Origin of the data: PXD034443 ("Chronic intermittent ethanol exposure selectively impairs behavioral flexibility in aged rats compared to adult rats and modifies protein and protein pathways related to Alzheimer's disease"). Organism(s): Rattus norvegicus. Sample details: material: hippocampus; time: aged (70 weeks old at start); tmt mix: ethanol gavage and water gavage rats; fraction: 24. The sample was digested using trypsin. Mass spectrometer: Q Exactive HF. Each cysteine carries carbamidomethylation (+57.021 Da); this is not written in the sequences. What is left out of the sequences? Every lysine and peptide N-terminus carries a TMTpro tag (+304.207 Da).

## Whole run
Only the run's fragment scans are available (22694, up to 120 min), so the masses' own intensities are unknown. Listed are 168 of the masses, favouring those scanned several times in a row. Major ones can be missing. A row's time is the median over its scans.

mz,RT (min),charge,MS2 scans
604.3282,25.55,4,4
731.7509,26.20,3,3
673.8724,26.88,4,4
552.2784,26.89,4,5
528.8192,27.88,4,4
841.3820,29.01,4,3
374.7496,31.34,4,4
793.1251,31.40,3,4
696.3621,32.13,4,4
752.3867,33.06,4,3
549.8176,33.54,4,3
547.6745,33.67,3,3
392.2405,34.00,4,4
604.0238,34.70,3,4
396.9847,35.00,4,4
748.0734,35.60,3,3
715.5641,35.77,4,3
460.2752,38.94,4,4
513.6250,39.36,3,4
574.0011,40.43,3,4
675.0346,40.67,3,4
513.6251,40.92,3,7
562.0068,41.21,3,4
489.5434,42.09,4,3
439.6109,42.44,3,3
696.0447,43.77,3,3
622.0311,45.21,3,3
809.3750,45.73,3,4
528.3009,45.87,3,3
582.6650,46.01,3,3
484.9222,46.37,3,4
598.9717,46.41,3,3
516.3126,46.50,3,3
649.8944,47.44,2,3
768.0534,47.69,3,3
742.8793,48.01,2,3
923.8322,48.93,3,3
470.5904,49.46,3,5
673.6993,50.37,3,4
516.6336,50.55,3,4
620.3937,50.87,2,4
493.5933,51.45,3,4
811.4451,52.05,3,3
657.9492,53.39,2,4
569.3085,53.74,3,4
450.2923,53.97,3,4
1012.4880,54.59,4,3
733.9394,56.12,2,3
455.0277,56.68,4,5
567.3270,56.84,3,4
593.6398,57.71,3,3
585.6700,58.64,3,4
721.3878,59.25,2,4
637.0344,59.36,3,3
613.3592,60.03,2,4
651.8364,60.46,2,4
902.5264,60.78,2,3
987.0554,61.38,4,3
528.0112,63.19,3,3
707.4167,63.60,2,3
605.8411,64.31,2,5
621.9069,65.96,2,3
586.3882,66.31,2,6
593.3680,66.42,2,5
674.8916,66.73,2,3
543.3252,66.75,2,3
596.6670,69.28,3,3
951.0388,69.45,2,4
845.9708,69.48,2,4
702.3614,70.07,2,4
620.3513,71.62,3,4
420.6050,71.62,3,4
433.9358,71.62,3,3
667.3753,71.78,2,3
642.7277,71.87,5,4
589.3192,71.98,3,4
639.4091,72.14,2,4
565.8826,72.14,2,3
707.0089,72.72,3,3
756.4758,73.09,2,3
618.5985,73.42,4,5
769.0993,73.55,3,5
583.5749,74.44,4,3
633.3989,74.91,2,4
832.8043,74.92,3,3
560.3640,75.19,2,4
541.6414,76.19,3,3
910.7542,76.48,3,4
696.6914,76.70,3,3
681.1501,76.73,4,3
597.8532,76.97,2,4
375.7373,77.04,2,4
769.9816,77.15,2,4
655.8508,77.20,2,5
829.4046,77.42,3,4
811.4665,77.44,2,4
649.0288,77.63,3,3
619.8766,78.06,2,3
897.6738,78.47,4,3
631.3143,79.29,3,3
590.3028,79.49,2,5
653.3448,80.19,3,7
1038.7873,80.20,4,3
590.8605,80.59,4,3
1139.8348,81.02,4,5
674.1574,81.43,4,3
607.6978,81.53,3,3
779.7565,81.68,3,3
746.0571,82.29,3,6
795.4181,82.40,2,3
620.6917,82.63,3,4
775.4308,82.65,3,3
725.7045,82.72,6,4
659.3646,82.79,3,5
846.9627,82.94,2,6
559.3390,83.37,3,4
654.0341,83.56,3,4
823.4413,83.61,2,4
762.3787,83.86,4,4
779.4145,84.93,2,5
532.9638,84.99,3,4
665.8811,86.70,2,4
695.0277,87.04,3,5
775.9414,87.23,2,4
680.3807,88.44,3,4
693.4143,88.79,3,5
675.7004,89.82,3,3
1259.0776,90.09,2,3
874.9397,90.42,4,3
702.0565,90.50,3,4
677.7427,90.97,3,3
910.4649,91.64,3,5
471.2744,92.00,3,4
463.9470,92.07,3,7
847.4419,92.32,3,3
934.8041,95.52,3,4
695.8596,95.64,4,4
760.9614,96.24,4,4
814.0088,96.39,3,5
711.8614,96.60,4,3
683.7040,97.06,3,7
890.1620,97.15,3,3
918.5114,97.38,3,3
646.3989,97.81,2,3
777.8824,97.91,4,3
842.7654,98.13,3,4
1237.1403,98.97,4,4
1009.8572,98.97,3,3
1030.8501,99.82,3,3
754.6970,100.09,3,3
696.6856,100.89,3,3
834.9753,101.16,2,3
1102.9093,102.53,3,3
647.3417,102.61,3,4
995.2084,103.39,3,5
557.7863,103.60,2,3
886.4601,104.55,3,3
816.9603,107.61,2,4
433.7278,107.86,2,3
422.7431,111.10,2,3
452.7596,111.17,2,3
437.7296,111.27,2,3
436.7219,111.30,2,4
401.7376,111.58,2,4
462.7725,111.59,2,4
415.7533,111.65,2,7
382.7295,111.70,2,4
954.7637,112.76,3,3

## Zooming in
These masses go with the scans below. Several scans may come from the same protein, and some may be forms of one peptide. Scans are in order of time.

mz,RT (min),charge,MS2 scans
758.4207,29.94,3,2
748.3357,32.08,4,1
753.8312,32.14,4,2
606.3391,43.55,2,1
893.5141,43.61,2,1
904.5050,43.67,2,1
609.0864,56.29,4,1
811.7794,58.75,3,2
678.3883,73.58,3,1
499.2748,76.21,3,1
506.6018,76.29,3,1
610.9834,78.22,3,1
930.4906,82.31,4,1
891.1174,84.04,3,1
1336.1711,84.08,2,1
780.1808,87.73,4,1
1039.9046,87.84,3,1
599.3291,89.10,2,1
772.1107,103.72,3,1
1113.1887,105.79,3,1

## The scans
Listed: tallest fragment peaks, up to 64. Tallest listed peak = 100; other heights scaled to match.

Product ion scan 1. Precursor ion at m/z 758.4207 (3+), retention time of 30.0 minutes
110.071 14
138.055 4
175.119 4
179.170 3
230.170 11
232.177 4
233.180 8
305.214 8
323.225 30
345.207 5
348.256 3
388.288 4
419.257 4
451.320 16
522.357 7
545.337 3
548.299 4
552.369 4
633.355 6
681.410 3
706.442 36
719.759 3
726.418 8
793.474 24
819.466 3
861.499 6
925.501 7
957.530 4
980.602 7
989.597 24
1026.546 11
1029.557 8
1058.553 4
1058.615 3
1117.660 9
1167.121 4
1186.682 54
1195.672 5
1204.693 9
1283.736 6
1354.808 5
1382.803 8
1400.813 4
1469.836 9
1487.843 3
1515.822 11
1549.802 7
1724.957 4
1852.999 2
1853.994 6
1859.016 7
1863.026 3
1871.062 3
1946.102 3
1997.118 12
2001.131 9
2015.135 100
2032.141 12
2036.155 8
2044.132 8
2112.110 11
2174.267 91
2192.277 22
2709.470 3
Annotation:
451.320: y(1)
522.357: y(2)
706.442: y(4)
793.474: y(5)
989.597: y(7)
419.257: b(1)
548.299: b(2)
980.602: b(3)
1117.660: b(4)
345.207: y(4)-NH3²⁺
1058.615: y(8)-H3PO4
1195.672: y(9)-H3PO4
1186.682: b(5)-H3PO4
1283.736: b(6)-H3PO4
1382.803: b(7)-H3PO4
1469.836: b(8)-H3PO4
1549.802: b(8)-H2O
1724.957: b(11)-H3PO4
110.071: immonium H
305.214: whole tag
Leading candidate: NEKHS(ph)PVSPSAK (very high, 99%)

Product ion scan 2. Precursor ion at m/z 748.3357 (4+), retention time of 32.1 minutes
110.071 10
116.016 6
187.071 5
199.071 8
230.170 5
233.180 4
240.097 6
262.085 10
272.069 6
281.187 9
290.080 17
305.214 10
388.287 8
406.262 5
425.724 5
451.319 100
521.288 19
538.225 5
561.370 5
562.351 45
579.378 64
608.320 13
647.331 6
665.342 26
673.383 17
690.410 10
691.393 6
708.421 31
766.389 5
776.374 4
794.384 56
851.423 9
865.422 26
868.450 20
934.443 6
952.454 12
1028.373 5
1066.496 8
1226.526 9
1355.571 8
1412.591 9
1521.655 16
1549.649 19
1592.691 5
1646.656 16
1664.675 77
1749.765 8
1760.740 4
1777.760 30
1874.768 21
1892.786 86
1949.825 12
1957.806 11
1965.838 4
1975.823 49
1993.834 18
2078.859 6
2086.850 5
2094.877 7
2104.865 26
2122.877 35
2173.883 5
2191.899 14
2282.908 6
Annotation:
451.319: y(1)
579.378: y(2)
708.421: y(3)
868.450: y(4)
406.262: b(1)
521.288: b(2)
608.320: b(3)
665.342: b(4)
794.384: b(5)
865.422: b(6)
952.454: b(7)
1066.496: b(8)
1226.526: b(9)
1355.571: b(10)
1412.591: b(11)
1549.649: b(12)
1664.675: b(13)
1777.760: b(14)
1892.786: b(15)
1993.834: b(16)
2122.877: b(17)
2282.908: b(18)
561.370: y(2)-H2O
562.351: y(2)-NH3
690.410: y(3)-H2O
691.393: y(3)-NH3
851.423: y(4)-NH3
425.724: y(4)-H2O²⁺
647.331: b(4)-H2O
776.374: b(5)-H2O
934.443: b(7)-H2O
1646.656: b(13)-H2O
1760.740: b(14)-NH3
1874.768: b(15)-H2O
1975.823: b(16)-H2O
2104.865: b(17)-H2O
766.389: a(5)
1521.655: a(12)
1749.765: a(14)
1965.838: a(16)
2094.877: a(17)
187.071: int(GE)
262.085: int(CE-CO)
272.069: int(CE-H2O)
290.080: int(CE)
110.071: immonium H
305.214: whole tag
Leading candidate: TDSGEASNCEGHDLDTECEQK (very high, 99%)

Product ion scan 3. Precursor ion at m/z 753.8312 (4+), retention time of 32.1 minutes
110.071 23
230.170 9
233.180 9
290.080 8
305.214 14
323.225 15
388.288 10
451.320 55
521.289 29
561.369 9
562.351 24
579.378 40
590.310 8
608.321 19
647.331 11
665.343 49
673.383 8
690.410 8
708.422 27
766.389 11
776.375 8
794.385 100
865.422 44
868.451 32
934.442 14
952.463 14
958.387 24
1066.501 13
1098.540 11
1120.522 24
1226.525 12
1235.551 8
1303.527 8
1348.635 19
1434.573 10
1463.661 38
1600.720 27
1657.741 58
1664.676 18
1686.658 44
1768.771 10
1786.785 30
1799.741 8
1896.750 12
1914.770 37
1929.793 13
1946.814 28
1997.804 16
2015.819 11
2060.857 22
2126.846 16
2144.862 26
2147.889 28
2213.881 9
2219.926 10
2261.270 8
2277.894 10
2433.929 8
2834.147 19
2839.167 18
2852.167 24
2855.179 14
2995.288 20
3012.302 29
Relative to scan 2, this peptide measures about 21.98 Da heavier. Shared peaks include that scan's b(6), b(8), b(9), b(13), y(1), y(2), y(3) and y(4). Moved by the same mass: that scan's b(15) to 1914.770, b(16) to 2015.819, b(17) to 2144.862.
Annotation:
451.320: y(1)
579.378: y(2)
708.422: y(3)
868.451: y(4)
1098.540: y(6)
1235.551: y(7)
1348.635: y(8)
1463.661: y(9)
1600.720: y(10)
1657.741: y(11)
1786.785: y(12)
1946.814: y(13)
2060.857: y(14)
2147.889: y(15)
521.289: b(2)
608.321: b(3)
665.343: b(4)
794.385: b(5)
865.422: b(6)
1066.501: b(8)
1226.525: b(9)
1664.676: b(13)
1914.770: b(15)
2015.819: b(16)
2144.862: b(17)
2433.929: b(19)
561.369: y(2)-H2O
562.351: y(2)-NH3
690.410: y(3)-H2O
1768.771: y(12)-H2O
1929.793: y(13)-NH3
590.310: b(3)-H2O
647.331: b(4)-H2O
776.375: b(5)-H2O
934.442: b(7)-H2O
1896.750: b(15)-H2O
1997.804: b(16)-H2O
2126.846: b(17)-H2O
766.389: a(5)
3012.302: p
290.080: int(CE)
110.071: immonium H
305.214: whole tag
Leading candidate: TDSGEASNCEGHDLDTECEQK and a sodium ion in place of a proton (+21.982 Da), position not fixed by the fragments (high, 90%)

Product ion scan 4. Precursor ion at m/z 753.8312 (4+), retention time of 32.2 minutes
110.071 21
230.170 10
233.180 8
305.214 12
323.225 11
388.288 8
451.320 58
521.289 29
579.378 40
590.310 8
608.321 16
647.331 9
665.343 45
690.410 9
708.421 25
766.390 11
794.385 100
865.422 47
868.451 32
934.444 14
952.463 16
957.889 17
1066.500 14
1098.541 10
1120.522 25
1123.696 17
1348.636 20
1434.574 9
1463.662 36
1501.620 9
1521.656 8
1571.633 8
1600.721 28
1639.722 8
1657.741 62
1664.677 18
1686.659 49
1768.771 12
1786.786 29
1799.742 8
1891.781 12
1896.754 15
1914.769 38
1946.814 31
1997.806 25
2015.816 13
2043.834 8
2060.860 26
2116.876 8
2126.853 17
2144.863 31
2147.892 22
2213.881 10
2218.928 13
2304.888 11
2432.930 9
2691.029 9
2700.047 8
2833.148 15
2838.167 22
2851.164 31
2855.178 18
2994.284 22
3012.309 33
Same precursor as scan 3 and at about the same time. The peaks in common include scan 3's y(8), y(9), y(10), y(11), y(12), y(13), y(14) and y(15).
Annotation:
451.320: y(1)
579.378: y(2)
708.421: y(3)
868.451: y(4)
1098.541: y(6)
1348.636: y(8)
1463.662: y(9)
1600.721: y(10)
1657.741: y(11)
1786.786: y(12)
1946.814: y(13)
2060.860: y(14)
2147.892: y(15)
2218.928: y(16)
521.289: b(2)
608.321: b(3)
665.343: b(4)
794.385: b(5)
865.422: b(6)
952.463: b(7)
1066.500: b(8)
1664.677: b(13)
1914.769: b(15)
957.889: b(15)²⁺
2015.816: b(16)
2144.863: b(17)
2304.888: b(18)
690.410: y(3)-H2O
1639.722: y(11)-H2O
1768.771: y(12)-H2O
2043.834: y(14)-NH3
590.310: b(3)-H2O
647.331: b(4)-H2O
934.444: b(7)-H2O
1896.754: b(15)-H2O
1997.806: b(16)-H2O
2126.853: b(17)-H2O
766.390: a(5)
2116.876: a(17)
3012.309: p
110.071: immonium H
305.214: whole tag
Leading candidate: TDSGEASNCEGHDLDTECEQK, carrying a sodium ion in place of a proton (+21.982 Da) at an undetermined site (high, 90%)

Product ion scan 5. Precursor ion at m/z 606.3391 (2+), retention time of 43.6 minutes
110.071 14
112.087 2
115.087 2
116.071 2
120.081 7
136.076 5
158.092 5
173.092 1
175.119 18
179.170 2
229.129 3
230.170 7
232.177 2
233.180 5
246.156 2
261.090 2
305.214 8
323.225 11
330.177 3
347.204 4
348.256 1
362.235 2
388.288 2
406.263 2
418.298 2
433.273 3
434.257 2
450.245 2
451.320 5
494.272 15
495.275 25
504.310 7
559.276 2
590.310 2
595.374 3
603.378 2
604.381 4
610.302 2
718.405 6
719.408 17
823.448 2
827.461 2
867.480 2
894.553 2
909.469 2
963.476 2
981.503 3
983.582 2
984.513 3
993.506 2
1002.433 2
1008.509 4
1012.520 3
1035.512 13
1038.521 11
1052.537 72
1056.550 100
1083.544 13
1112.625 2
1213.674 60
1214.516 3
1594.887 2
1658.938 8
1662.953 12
Annotation:
175.119: y(1)
246.156: y(2)
347.204: y(3)
494.272: y(4)
362.235: b(1)
433.273: b(2)
504.310: b(3)
603.378: b(4)
718.405: b(5)
158.092: y(1)-NH3
229.129: y(2)-NH3
330.177: y(3)-NH3
112.087: immonium R-NH3
120.081: immonium F
305.214: whole tag
Leading candidate: GAAVDFTAR (high, 90%)

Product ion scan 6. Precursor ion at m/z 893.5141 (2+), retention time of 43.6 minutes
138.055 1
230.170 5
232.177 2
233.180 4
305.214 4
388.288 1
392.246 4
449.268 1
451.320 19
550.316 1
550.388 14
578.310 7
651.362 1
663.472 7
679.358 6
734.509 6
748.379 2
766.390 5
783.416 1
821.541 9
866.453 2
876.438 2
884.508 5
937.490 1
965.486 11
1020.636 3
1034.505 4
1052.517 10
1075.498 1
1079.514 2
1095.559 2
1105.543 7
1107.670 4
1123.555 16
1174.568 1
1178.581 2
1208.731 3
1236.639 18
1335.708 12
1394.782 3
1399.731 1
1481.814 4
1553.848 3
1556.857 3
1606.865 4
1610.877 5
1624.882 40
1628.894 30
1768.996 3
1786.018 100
Annotation:
451.320: y(1)
550.388: y(2)
663.472: y(3)
734.509: y(4)
821.541: y(5)
1020.636: y(7)
1107.670: y(8)
1394.782: y(11)
392.246: b(1)
449.268: b(2)
578.310: b(3)
679.358: b(4)
766.390: b(5)
965.486: b(7)
1052.517: b(8)
1123.555: b(9)
1236.639: b(10)
1335.708: b(11)
748.379: b(5)-H2O
876.438: b(6)-H2O
1034.505: b(8)-H2O
1105.543: b(9)-H2O
550.316: a(3)
651.362: a(4)
937.490: a(7)
1095.559: a(9)
884.508: p-H2O²⁺
1786.018: p
305.214: whole tag
Leading candidate: SGETSQASAIVK (very high, 99%)

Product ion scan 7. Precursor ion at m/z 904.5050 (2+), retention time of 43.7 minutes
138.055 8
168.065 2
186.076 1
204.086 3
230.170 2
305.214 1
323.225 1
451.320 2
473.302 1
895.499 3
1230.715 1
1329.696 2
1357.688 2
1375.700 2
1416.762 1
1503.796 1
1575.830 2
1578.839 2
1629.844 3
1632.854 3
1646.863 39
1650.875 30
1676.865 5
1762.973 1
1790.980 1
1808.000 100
Annotation:
451.320: y(1)
1416.762: y(11)
1357.688: b(11)
1329.696: a(11)
895.499: p-H2O²⁺
1808.000: p
305.214: whole tag
Leading candidate: SGETSQASAIVK and a sodium ion in place of a proton (+21.982 Da), position not fixed by the fragments (low, 40%)

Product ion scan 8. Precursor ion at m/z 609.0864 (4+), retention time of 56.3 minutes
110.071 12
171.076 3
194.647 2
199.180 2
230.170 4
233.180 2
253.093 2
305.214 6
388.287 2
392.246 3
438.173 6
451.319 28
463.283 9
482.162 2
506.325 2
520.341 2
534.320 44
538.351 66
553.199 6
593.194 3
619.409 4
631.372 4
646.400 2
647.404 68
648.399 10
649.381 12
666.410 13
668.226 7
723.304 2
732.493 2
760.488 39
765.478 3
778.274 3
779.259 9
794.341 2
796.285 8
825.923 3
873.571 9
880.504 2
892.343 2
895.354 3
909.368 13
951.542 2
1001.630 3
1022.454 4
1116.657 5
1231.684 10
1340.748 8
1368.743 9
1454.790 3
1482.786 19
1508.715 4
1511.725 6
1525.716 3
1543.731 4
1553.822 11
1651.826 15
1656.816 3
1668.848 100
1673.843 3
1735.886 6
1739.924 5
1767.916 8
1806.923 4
Annotation:
451.319: y(1)
538.351: y(2)
666.410: y(3)
765.478: y(4)
880.504: y(5)
951.542: y(6)
1673.843: y(12)
392.246: b(1)
463.283: b(2)
534.320: b(3)
647.404: b(4)
760.488: b(5)
873.571: b(6)
1001.630: b(7)
1116.657: b(8)
1231.684: b(9)
1368.743: b(10)
1482.786: b(11)
1553.822: b(12)
1668.848: b(13)
1767.916: b(14)
520.341: y(2)-H2O
648.399: y(3)-H2O
649.381: y(3)-NH3
1543.731: y(11)-NH3
1656.816: y(12)-NH3
1651.826: b(13)-NH3
825.923: b(13)-H2O²⁺
506.325: a(3)
619.409: a(4)
732.493: a(5)
1340.748: a(10)
1454.790: a(11)
1739.924: a(14)
253.093: int(DH)
438.173: int(DHNA)
482.162: int(N(deam)DHN)
110.071: immonium H
305.214: whole tag
Leading candidate: SAALLLQN(deam)DHNADVQSK (very high, 98%)

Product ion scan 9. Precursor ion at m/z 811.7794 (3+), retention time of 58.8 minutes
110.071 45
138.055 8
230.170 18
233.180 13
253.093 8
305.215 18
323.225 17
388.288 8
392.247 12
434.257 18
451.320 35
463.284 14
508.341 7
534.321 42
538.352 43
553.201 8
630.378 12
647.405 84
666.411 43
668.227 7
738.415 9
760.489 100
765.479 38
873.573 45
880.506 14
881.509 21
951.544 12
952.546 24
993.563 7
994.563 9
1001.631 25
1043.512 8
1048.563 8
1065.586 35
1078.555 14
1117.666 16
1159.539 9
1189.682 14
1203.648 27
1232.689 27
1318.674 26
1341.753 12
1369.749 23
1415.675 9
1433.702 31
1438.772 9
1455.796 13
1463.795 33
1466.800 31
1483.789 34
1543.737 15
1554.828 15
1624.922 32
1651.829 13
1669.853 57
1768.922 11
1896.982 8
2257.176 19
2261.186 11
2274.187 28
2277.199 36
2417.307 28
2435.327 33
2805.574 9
The same neutral mass as scan 8, at another charge, but 3 min later. The peaks in common include scan 8's b(6), b(7), y(1), y(2), y(3), y(4), y(5) and y(6).
Annotation:
451.320: y(1)
538.352: y(2)
666.411: y(3)
765.479: y(4)
880.506: y(5)
951.544: y(6)
1065.586: y(7)
392.247: b(1)
463.284: b(2)
534.321: b(3)
647.405: b(4)
760.489: b(5)
873.573: b(6)
1001.631: b(7)
1048.563: y(7)-NH3
1415.675: y(10)-NH3
1543.737: y(11)-NH3
1768.922: y(13)-H2O
1651.829: b(13)-NH3
253.093: int(DH)
110.071: immonium H
305.215: whole tag
Leading candidate: SAALLLQN(deam)DHNADVQSK (low, 55%); alternatively SAALLLQNDHN(deam)ADVQSK (very low, 10%)

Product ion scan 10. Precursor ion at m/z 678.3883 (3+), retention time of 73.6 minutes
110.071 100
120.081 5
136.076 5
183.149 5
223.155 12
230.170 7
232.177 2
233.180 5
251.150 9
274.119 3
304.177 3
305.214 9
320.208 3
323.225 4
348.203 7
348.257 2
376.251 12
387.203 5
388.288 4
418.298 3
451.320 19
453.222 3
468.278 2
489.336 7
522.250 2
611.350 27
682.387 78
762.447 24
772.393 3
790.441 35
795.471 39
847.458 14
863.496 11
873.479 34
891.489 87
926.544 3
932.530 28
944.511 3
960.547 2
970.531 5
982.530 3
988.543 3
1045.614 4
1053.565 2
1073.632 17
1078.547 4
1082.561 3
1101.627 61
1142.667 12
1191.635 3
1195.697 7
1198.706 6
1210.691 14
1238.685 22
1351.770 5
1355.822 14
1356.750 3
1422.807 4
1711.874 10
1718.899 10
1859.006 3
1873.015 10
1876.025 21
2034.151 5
Annotation:
451.320: y(1)
611.350: y(2)
682.387: y(3)
795.471: y(4)
932.530: y(5)
1045.614: y(6)
1142.667: y(7)
376.251: b(1)
489.336: b(2)
790.441: b(5)
891.489: b(6)
988.543: b(7)
1101.627: b(8)
1238.685: b(9)
1351.770: b(10)
1422.807: b(11)
873.479: b(6)-H2O
970.531: b(7)-H2O
348.257: a(1)
762.447: a(5)
863.496: a(6)
960.547: a(7)
1073.632: a(8)
1210.691: a(9)
223.155: int(LH-CO)
251.150: int(LH)
348.203: int(PLH)
110.071: immonium H
120.081: immonium F
305.214: whole tag
Leading candidate: ALN(-nh3)GFTPLHIACK (moderate, 70%)

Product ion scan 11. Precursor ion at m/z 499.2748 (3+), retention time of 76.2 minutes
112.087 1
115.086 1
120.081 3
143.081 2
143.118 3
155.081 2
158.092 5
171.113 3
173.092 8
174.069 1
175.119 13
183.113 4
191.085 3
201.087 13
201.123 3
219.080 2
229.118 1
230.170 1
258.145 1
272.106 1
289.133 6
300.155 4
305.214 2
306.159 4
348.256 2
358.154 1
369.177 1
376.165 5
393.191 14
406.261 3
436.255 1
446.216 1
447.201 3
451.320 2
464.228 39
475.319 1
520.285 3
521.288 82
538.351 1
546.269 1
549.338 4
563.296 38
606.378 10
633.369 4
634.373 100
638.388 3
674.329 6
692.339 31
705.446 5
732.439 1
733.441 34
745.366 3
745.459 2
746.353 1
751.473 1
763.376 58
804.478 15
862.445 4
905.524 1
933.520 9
Annotation:
175.119: y(1)
306.159: y(2)
393.191: y(3)
464.228: y(4)
563.296: y(5)
692.339: y(6)
763.376: y(7)
862.445: y(8)
406.261: b(1)
521.288: b(2)
634.373: b(3)
733.441: b(4)
804.478: b(5)
933.520: b(6)
158.092: y(1)-NH3
289.133: y(2)-NH3
376.165: y(3)-NH3
446.216: y(4)-H2O
447.201: y(4)-NH3
546.269: y(5)-NH3
674.329: y(6)-H2O
745.366: y(7)-H2O
746.353: y(7)-NH3
606.378: a(3)
705.446: a(4)
905.524: a(6)
143.118: int(VA-CO)
171.113: int(VA)
173.092: int(AE-CO)
191.085: int(SM-CO)
201.087: int(AE)
201.123: int(DL-CO)
219.080: int(SM)
229.118: int(DL)
258.145: int(VAS)
300.155: int(VAE)
112.087: immonium R-NH3
305.214: whole tag
Leading candidate: TDLVAEVASMR (very high, 99%)

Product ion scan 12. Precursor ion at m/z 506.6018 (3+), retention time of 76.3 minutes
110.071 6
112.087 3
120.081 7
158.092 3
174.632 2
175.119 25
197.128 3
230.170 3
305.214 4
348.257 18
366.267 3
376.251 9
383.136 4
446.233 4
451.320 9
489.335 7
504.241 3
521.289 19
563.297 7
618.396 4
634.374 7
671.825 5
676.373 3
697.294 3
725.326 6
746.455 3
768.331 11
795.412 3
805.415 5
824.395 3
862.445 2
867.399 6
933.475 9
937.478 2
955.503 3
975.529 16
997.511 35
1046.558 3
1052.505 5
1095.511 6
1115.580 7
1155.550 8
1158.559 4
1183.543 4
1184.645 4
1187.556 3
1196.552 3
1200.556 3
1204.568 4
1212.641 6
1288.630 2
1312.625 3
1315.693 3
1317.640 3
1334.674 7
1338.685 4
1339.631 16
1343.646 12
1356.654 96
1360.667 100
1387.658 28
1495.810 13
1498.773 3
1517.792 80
Against scan 11, the neutral mass is about 21.98 Da heavier. The peaks in common include scan 11's b(2), b(3), y(1) and y(5). Moved by the same mass: scan 11's b(6) to 955.503.
Annotation:
175.119: y(1)
563.297: y(5)
997.511: y(9)
521.289: b(2)
634.374: b(3)
955.503: b(6)
1212.641: b(9)
158.092: y(1)-NH3
697.294: y(6)-NH3
768.331: y(7)-NH3
867.399: y(8)-NH3
1095.511: y(10)-NH3
1184.645: a(9)
1517.792: p
112.087: immonium R-NH3
305.214: whole tag
Leading candidate: TDLVAEVASMR, carrying a sodium ion in place of a proton (+21.982 Da) at an undetermined site (high, 90%)

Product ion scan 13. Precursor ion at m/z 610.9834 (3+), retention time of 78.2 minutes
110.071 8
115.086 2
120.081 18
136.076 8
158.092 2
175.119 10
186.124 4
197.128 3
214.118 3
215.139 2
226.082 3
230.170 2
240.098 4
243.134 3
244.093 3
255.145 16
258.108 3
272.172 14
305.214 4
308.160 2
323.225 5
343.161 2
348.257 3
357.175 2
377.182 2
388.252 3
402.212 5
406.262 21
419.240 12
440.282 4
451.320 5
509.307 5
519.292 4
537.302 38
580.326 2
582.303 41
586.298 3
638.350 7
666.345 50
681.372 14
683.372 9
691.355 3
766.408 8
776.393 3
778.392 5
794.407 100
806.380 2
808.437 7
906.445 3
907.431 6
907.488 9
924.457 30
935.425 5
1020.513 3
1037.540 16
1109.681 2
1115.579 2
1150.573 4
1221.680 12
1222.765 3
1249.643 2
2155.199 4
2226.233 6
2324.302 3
Annotation:
175.119: y(1)
272.172: y(2)
419.240: y(3)
582.303: y(4)
681.372: y(5)
924.457: y(7)
1037.540: y(8)
406.262: b(1)
537.302: b(2)
666.345: b(3)
794.407: b(4)
907.488: b(5)
1150.573: b(7)
1249.643: b(8)
158.092: y(1)-NH3
255.145: y(2)-NH3
402.212: y(3)-NH3
778.392: y(6)-NH3
906.445: y(7)-H2O
907.431: y(7)-NH3
1020.513: y(8)-NH3
519.292: b(2)-H2O
776.393: b(4)-H2O
509.307: a(2)
638.350: a(3)
766.408: a(4)
186.124: int(NV-CO)
214.118: int(NV)
215.139: int(LE-CO)
226.082: int(EN-H2O)
240.098: int(EQ-H2O)
243.134: int(LE)
244.093: int(EN)
258.108: int(EQ)
343.161: int(ENV)
357.175: int(LEN)
377.182: int(NVY)
120.081: immonium F
136.076: immonium Y
305.214: whole tag
Leading candidate: TMEQLENVYFPR (very high, 99%)

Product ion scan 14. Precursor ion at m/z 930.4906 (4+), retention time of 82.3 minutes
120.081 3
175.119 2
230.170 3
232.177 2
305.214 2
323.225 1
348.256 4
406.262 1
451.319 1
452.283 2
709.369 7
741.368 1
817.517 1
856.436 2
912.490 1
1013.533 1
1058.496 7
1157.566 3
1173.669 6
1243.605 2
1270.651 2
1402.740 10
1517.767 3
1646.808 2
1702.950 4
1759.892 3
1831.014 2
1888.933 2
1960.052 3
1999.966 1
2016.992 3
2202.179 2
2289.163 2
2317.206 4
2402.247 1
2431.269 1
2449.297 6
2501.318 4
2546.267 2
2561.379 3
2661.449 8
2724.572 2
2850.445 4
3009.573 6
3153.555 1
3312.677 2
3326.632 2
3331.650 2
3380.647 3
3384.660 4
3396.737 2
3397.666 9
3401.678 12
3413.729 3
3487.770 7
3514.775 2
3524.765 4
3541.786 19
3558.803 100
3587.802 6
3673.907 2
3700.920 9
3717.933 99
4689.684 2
Annotation:
175.119: y(1)
741.368: y(5)
1173.669: y(6)
1402.740: y(8)
1517.767: y(9)
1646.808: y(10)
1759.892: y(11)
1888.933: y(12)
2016.992: y(13)
2449.297: y(14)
2661.449: y(16)
406.262: b(1)
709.369: b(4)
856.436: b(5)
1058.496: b(7)
1157.566: b(8)
1270.651: b(9)
1702.950: b(10)
1831.014: b(11)
1960.052: b(12)
2202.179: b(14)
2317.206: b(15)
2431.269: b(16)
2546.267: b(17)
1999.966: y(13)-NH3
120.081: immonium F
305.214: whole tag
Leading candidate: TSTDFSDVIKQELEDNDKYQQFR (very high, 99%)

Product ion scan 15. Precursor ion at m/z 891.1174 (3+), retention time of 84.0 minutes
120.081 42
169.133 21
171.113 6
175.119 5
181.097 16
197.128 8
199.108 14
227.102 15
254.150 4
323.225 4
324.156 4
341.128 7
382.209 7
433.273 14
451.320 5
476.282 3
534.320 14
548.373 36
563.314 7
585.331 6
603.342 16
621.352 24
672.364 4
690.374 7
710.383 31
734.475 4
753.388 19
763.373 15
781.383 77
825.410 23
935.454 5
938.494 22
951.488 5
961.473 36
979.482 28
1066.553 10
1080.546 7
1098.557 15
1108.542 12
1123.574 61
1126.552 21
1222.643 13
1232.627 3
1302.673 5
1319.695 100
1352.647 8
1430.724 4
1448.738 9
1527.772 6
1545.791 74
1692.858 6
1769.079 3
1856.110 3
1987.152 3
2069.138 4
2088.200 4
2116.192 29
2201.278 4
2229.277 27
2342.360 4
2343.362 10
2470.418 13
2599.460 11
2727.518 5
Annotation:
175.119: y(1)
476.282: y(4)
563.314: y(5)
710.383: y(6)
825.410: y(7)
938.494: y(8)
1066.553: y(9)
1123.574: y(10)
1222.643: y(11)
1319.695: y(12)
1448.738: y(13)
1545.791: y(14)
1692.858: y(15)
433.273: b(1)
534.320: b(2)
621.352: b(3)
781.383: b(4)
979.482: b(6)
1126.552: b(7)
1352.647: b(9)
1302.673: y(12)-NH3
1430.724: y(13)-H2O
1527.772: y(14)-H2O
603.342: b(3)-H2O
763.373: b(4)-H2O
961.473: b(6)-H2O
1108.542: b(7)-H2O
753.388: a(4)
951.488: a(6)
1098.557: a(7)
169.133: int(PV-CO)
171.113: int(PT-CO)
181.097: int(PT-H2O)
197.128: int(PV)
199.108: int(PT)
227.102: int(PE)
254.150: int(PVG)
324.156: int(PEP)
382.209: int(PVGQ)
120.081: immonium F
Leading candidate: QTSCPTFPEPVGQLDFSTVTR (very high, 99%)

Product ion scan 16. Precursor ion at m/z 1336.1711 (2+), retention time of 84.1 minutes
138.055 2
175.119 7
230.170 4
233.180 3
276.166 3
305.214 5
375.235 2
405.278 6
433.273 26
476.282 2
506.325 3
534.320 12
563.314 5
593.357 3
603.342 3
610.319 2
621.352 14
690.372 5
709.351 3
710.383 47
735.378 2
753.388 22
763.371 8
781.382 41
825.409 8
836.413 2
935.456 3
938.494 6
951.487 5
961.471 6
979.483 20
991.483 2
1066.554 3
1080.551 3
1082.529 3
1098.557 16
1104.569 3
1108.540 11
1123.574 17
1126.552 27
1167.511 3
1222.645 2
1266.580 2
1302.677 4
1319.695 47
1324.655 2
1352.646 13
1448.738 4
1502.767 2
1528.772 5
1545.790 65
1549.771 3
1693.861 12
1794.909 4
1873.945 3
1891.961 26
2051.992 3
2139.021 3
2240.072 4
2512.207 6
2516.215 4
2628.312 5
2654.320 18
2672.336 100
Same neutral mass as scan 15, at another charge and at about the same time. Shared peaks include that scan's y(7), y(8), y(9), y(10), y(11), y(12), y(13) and y(14).
Annotation:
175.119: y(1)
276.166: y(2)
375.235: y(3)
476.282: y(4)
563.314: y(5)
710.383: y(6)
825.409: y(7)
938.494: y(8)
1066.554: y(9)
1123.574: y(10)
1222.645: y(11)
1319.695: y(12)
1448.738: y(13)
1545.790: y(14)
433.273: b(1)
534.320: b(2)
621.352: b(3)
781.382: b(4)
979.483: b(6)
1126.552: b(7)
1352.646: b(9)
1302.677: y(12)-NH3
1528.772: y(14)-NH3
1873.945: y(17)-NH3
603.342: b(3)-H2O
763.371: b(4)-H2O
961.471: b(6)-H2O
1108.540: b(7)-H2O
405.278: a(1)
506.325: a(2)
593.357: a(3)
753.388: a(4)
951.487: a(6)
1098.557: a(7)
1324.655: a(9)
610.319: int(PVGQLD)
305.214: whole tag
Leading candidate: QTSCPTFPEPVGQLDFSTVTR (very high, 99%)

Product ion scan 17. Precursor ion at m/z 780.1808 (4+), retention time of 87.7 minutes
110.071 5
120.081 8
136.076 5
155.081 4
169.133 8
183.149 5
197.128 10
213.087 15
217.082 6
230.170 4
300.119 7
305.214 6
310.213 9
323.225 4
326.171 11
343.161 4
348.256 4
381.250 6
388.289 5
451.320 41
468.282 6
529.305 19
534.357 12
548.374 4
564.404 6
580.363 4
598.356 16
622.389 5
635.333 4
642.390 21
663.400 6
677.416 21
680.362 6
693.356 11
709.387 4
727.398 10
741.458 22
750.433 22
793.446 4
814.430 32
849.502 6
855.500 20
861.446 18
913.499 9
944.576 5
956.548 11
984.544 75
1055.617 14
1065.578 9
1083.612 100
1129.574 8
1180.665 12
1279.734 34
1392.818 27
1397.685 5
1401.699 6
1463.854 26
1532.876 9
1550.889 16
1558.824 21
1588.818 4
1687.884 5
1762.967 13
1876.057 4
Annotation:
451.320: y(1)
598.356: y(2)
727.398: y(3)
814.430: y(4)
913.499: y(5)
1129.574: y(7)
529.305: b(2)
642.390: b(3)
741.458: b(4)
855.500: b(5)
984.544: b(6)
1083.612: b(7)
1180.665: b(8)
1279.734: b(9)
1392.818: b(10)
1463.854: b(11)
1550.889: b(12)
1762.967: b(14)
1876.057: b(15)
534.357: y(2)-CH4SO
663.400: y(3)-CH4SO
709.387: y(3)-H2O
750.433: y(4)-CH4SO
849.502: y(5)-CH4SO
1065.578: y(7)-CH4SO
1532.876: b(12)-H2O
956.548: a(6)
1055.617: a(7)
169.133: int(VP-CO)
197.128: int(VP)
213.087: int(PD)
217.082: int(SE)
300.119: int(SPD)
310.213: int(PVL)
326.171: int(EVP)
343.161: int(VNE)
381.250: int(PVLA)
468.282: int(PVLAS)
110.071: immonium H
305.214: whole tag
Leading candidate: SHLVNEVPVLASPDLLSEVSEM(ox)K (very high, 99%)

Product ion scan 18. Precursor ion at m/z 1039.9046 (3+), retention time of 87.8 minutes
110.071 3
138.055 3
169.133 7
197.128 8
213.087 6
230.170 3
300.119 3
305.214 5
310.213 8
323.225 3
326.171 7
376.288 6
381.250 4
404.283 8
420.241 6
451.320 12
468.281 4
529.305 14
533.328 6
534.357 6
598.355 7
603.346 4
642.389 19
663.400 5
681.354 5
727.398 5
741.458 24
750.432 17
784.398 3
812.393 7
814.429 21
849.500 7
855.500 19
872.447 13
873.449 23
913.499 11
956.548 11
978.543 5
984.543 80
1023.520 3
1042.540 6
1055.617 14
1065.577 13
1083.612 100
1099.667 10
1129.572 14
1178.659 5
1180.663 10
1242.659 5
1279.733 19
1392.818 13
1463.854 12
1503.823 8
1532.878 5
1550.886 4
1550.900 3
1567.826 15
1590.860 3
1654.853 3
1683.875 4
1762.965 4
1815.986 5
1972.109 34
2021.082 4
Same neutral mass as scan 17, in a different charge state and at about the same time. Recurring here: scan 17's b(12), b(14), y(1), y(2), y(3), y(4), y(5) and y(7).
Annotation:
451.320: y(1)
598.355: y(2)
727.398: y(3)
814.429: y(4)
913.499: y(5)
1042.540: y(6)
1129.572: y(7)
1242.659: y(8)
1567.826: y(11)
1654.853: y(12)
529.305: b(2)
642.389: b(3)
741.458: b(4)
855.500: b(5)
984.543: b(6)
1083.612: b(7)
1180.663: b(8)
1279.733: b(9)
1392.818: b(10)
1463.854: b(11)
1550.886: b(12)
1762.965: b(14)
534.357: y(2)-CH4SO
663.400: y(3)-CH4SO
750.432: y(4)-CH4SO
849.500: y(5)-CH4SO
978.543: y(6)-CH4SO
1065.577: y(7)-CH4SO
1178.659: y(8)-CH4SO
1503.823: y(11)-CH4SO
1590.860: y(12)-CH4SO
1532.878: b(12)-H2O
1972.109: b(16)-NH3
956.548: a(6)
1055.617: a(7)
169.133: int(VP-CO)
197.128: int(VP)
213.087: int(PD)
300.119: int(SPD)
310.213: int(PVL)
326.171: int(EVP)
381.250: int(PVLA)
468.281: int(PVLAS)
110.071: immonium H
305.214: whole tag
Leading candidate: SHLVNEVPVLASPDLLSEVSEM(ox)K (very high, 99%)

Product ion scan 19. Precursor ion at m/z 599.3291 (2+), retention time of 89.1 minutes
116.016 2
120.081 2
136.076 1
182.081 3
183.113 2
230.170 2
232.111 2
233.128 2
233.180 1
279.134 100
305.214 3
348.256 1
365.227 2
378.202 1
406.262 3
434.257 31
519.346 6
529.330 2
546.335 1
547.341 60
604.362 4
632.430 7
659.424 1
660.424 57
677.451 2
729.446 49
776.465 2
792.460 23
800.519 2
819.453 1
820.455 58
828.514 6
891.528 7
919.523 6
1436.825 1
Annotation:
182.081: y(1)
279.134: y(2)
378.202: y(3)
434.257: b(1)
547.341: b(2)
660.424: b(3)
820.455: b(4)
919.523: b(5)
529.330: b(2)-H2O
406.262: a(1)
519.346: a(2)
632.430: a(3)
792.460: a(4)
891.528: a(5)
136.076: immonium Y
305.214: whole tag
Leading candidate: ELICVPY (low, 50%); alternatively EIICVPY (low, 50%)

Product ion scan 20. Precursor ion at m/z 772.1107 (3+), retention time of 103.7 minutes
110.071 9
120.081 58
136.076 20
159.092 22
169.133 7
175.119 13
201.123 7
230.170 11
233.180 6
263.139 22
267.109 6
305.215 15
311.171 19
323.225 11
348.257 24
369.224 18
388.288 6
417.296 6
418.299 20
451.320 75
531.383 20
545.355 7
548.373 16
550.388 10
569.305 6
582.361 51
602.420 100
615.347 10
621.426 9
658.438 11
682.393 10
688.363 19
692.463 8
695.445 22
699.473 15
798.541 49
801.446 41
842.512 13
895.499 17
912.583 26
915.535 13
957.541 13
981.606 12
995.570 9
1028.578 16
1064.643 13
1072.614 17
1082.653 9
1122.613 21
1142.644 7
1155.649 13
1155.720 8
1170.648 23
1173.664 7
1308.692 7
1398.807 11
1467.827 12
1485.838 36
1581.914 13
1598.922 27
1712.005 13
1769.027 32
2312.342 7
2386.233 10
Annotation:
451.320: y(1)
582.361: y(2)
695.445: y(3)
842.512: y(4)
957.541: y(5)
1028.578: y(6)
418.299: b(1)
531.383: b(2)
602.420: b(3)
699.473: b(4)
798.541: b(5)
912.583: b(6)
1072.614: b(7)
1173.664: b(8)
1155.649: b(8)-H2O
311.171: int(PVN)
120.081: immonium F
305.215: whole tag
Leading candidate: LLAPVNCTIADFLMK (very high, 99%)

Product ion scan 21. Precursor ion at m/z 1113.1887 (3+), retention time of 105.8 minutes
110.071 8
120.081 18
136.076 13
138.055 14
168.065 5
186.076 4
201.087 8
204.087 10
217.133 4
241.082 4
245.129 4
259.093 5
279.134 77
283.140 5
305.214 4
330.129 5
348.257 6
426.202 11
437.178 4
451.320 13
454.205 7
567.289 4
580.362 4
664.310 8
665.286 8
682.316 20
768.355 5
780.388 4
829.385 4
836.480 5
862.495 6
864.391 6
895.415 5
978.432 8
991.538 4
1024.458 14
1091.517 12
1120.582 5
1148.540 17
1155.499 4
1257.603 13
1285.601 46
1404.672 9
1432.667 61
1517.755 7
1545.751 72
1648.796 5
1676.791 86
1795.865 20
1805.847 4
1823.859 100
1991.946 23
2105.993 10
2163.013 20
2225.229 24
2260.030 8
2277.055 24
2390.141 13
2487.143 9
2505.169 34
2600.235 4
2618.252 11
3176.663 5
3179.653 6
Annotation:
279.134: y(2)
426.202: y(3)
664.310: b(3)
864.391: b(5)
978.432: b(6)
1091.517: b(7)
1148.540: b(8)
1285.601: b(9)
1432.667: b(10)
1545.751: b(11)
1676.791: b(12)
1823.859: b(13)
1991.946: b(15)
2105.993: b(16)
2163.013: b(17)
2277.055: b(18)
2390.141: b(19)
2505.169: b(20)
2618.252: b(21)
1805.847: b(13)-H2O
2260.030: b(18)-NH3
2487.143: b(20)-H2O
2600.235: b(21)-H2O
1257.603: a(9)
1404.672: a(10)
1517.755: a(11)
1648.796: a(12)
1795.865: a(13)
201.087: int(AE)
217.133: int(FP-CO)
245.129: int(FP)
283.140: int(PAN)
454.205: int(PANGN)
567.289: int(PANGNI)
110.071: immonium H
120.081: immonium F
136.076: immonium Y
305.214: whole tag
Leading candidate: DEDAENLGHFIMFPANGNIDLMYFPY (very high, 99%)

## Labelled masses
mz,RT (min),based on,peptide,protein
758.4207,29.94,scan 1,NEKHS(ph)PVSPSAK,Ank2
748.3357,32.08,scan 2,TDSGEASNCEGHDLDTECEQK,Ank2
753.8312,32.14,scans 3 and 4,"TDSGEASNCEGHDLDTECEQK and a sodium ion in place of a proton (+21.982 Da), position not fixed by the fragments",Ank2
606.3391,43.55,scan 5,GAAVDFTAR,Ank2
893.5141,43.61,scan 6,SGETSQASAIVK,Ank2
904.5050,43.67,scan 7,SGETSQASAIVK with a sodium ion in place of a proton (+21.982 Da) (unlocalised) (only a guess),"Ank2, if the peptide is right"
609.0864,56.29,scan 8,SAALLLQN(deam)DHNADVQSK,Ank2
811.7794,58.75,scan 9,SAALLLQN(deam)DHNADVQSK (uncertain),"Ank2, if the peptide is right"
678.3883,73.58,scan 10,ALN(-nh3)GFTPLHIACK (uncertain),"Ank2, if the peptide is right"
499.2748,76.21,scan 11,TDLVAEVASMR,Ank2
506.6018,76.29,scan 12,"TDLVAEVASMR plus a sodium ion in place of a proton (+21.982 Da), site not determined",Ank2
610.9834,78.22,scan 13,TMEQLENVYFPR,Exoc6
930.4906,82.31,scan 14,TSTDFSDVIKQELEDNDKYQQFR,Ank2
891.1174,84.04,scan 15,QTSCPTFPEPVGQLDFSTVTR,Ank2
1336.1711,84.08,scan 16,QTSCPTFPEPVGQLDFSTVTR,Ank2
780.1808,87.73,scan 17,SHLVNEVPVLASPDLLSEVSEM(ox)K,Ank2
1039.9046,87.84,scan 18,SHLVNEVPVLASPDLLSEVSEM(ox)K,Ank2
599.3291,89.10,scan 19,ELICVPY (I or L uncertain),Ank2
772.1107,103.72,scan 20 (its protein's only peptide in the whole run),LLAPVNCTIADFLMK,Ythdc2 (rests on one peptide)
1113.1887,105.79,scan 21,DEDAENLGHFIMFPANGNIDLMYFPY,Atp1b2

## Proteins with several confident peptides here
- Scans 1, 2, 3, 4, 5, 6, 8, 11, 12, 14, 15, 16, 17, 18 and 19: 10 peptides of Ankyrin 2 (Ank2, A0A0G2KAS9). These scans cover residues 222-238, 271-279, 1335-1341, 1504-1526, 1676-1687, 1860-1871, 2149-2171, 2508-2518, 2991-3011 and 3250-3270 of its 4013 residues. Scans 7, 9 and 10 may belong here too.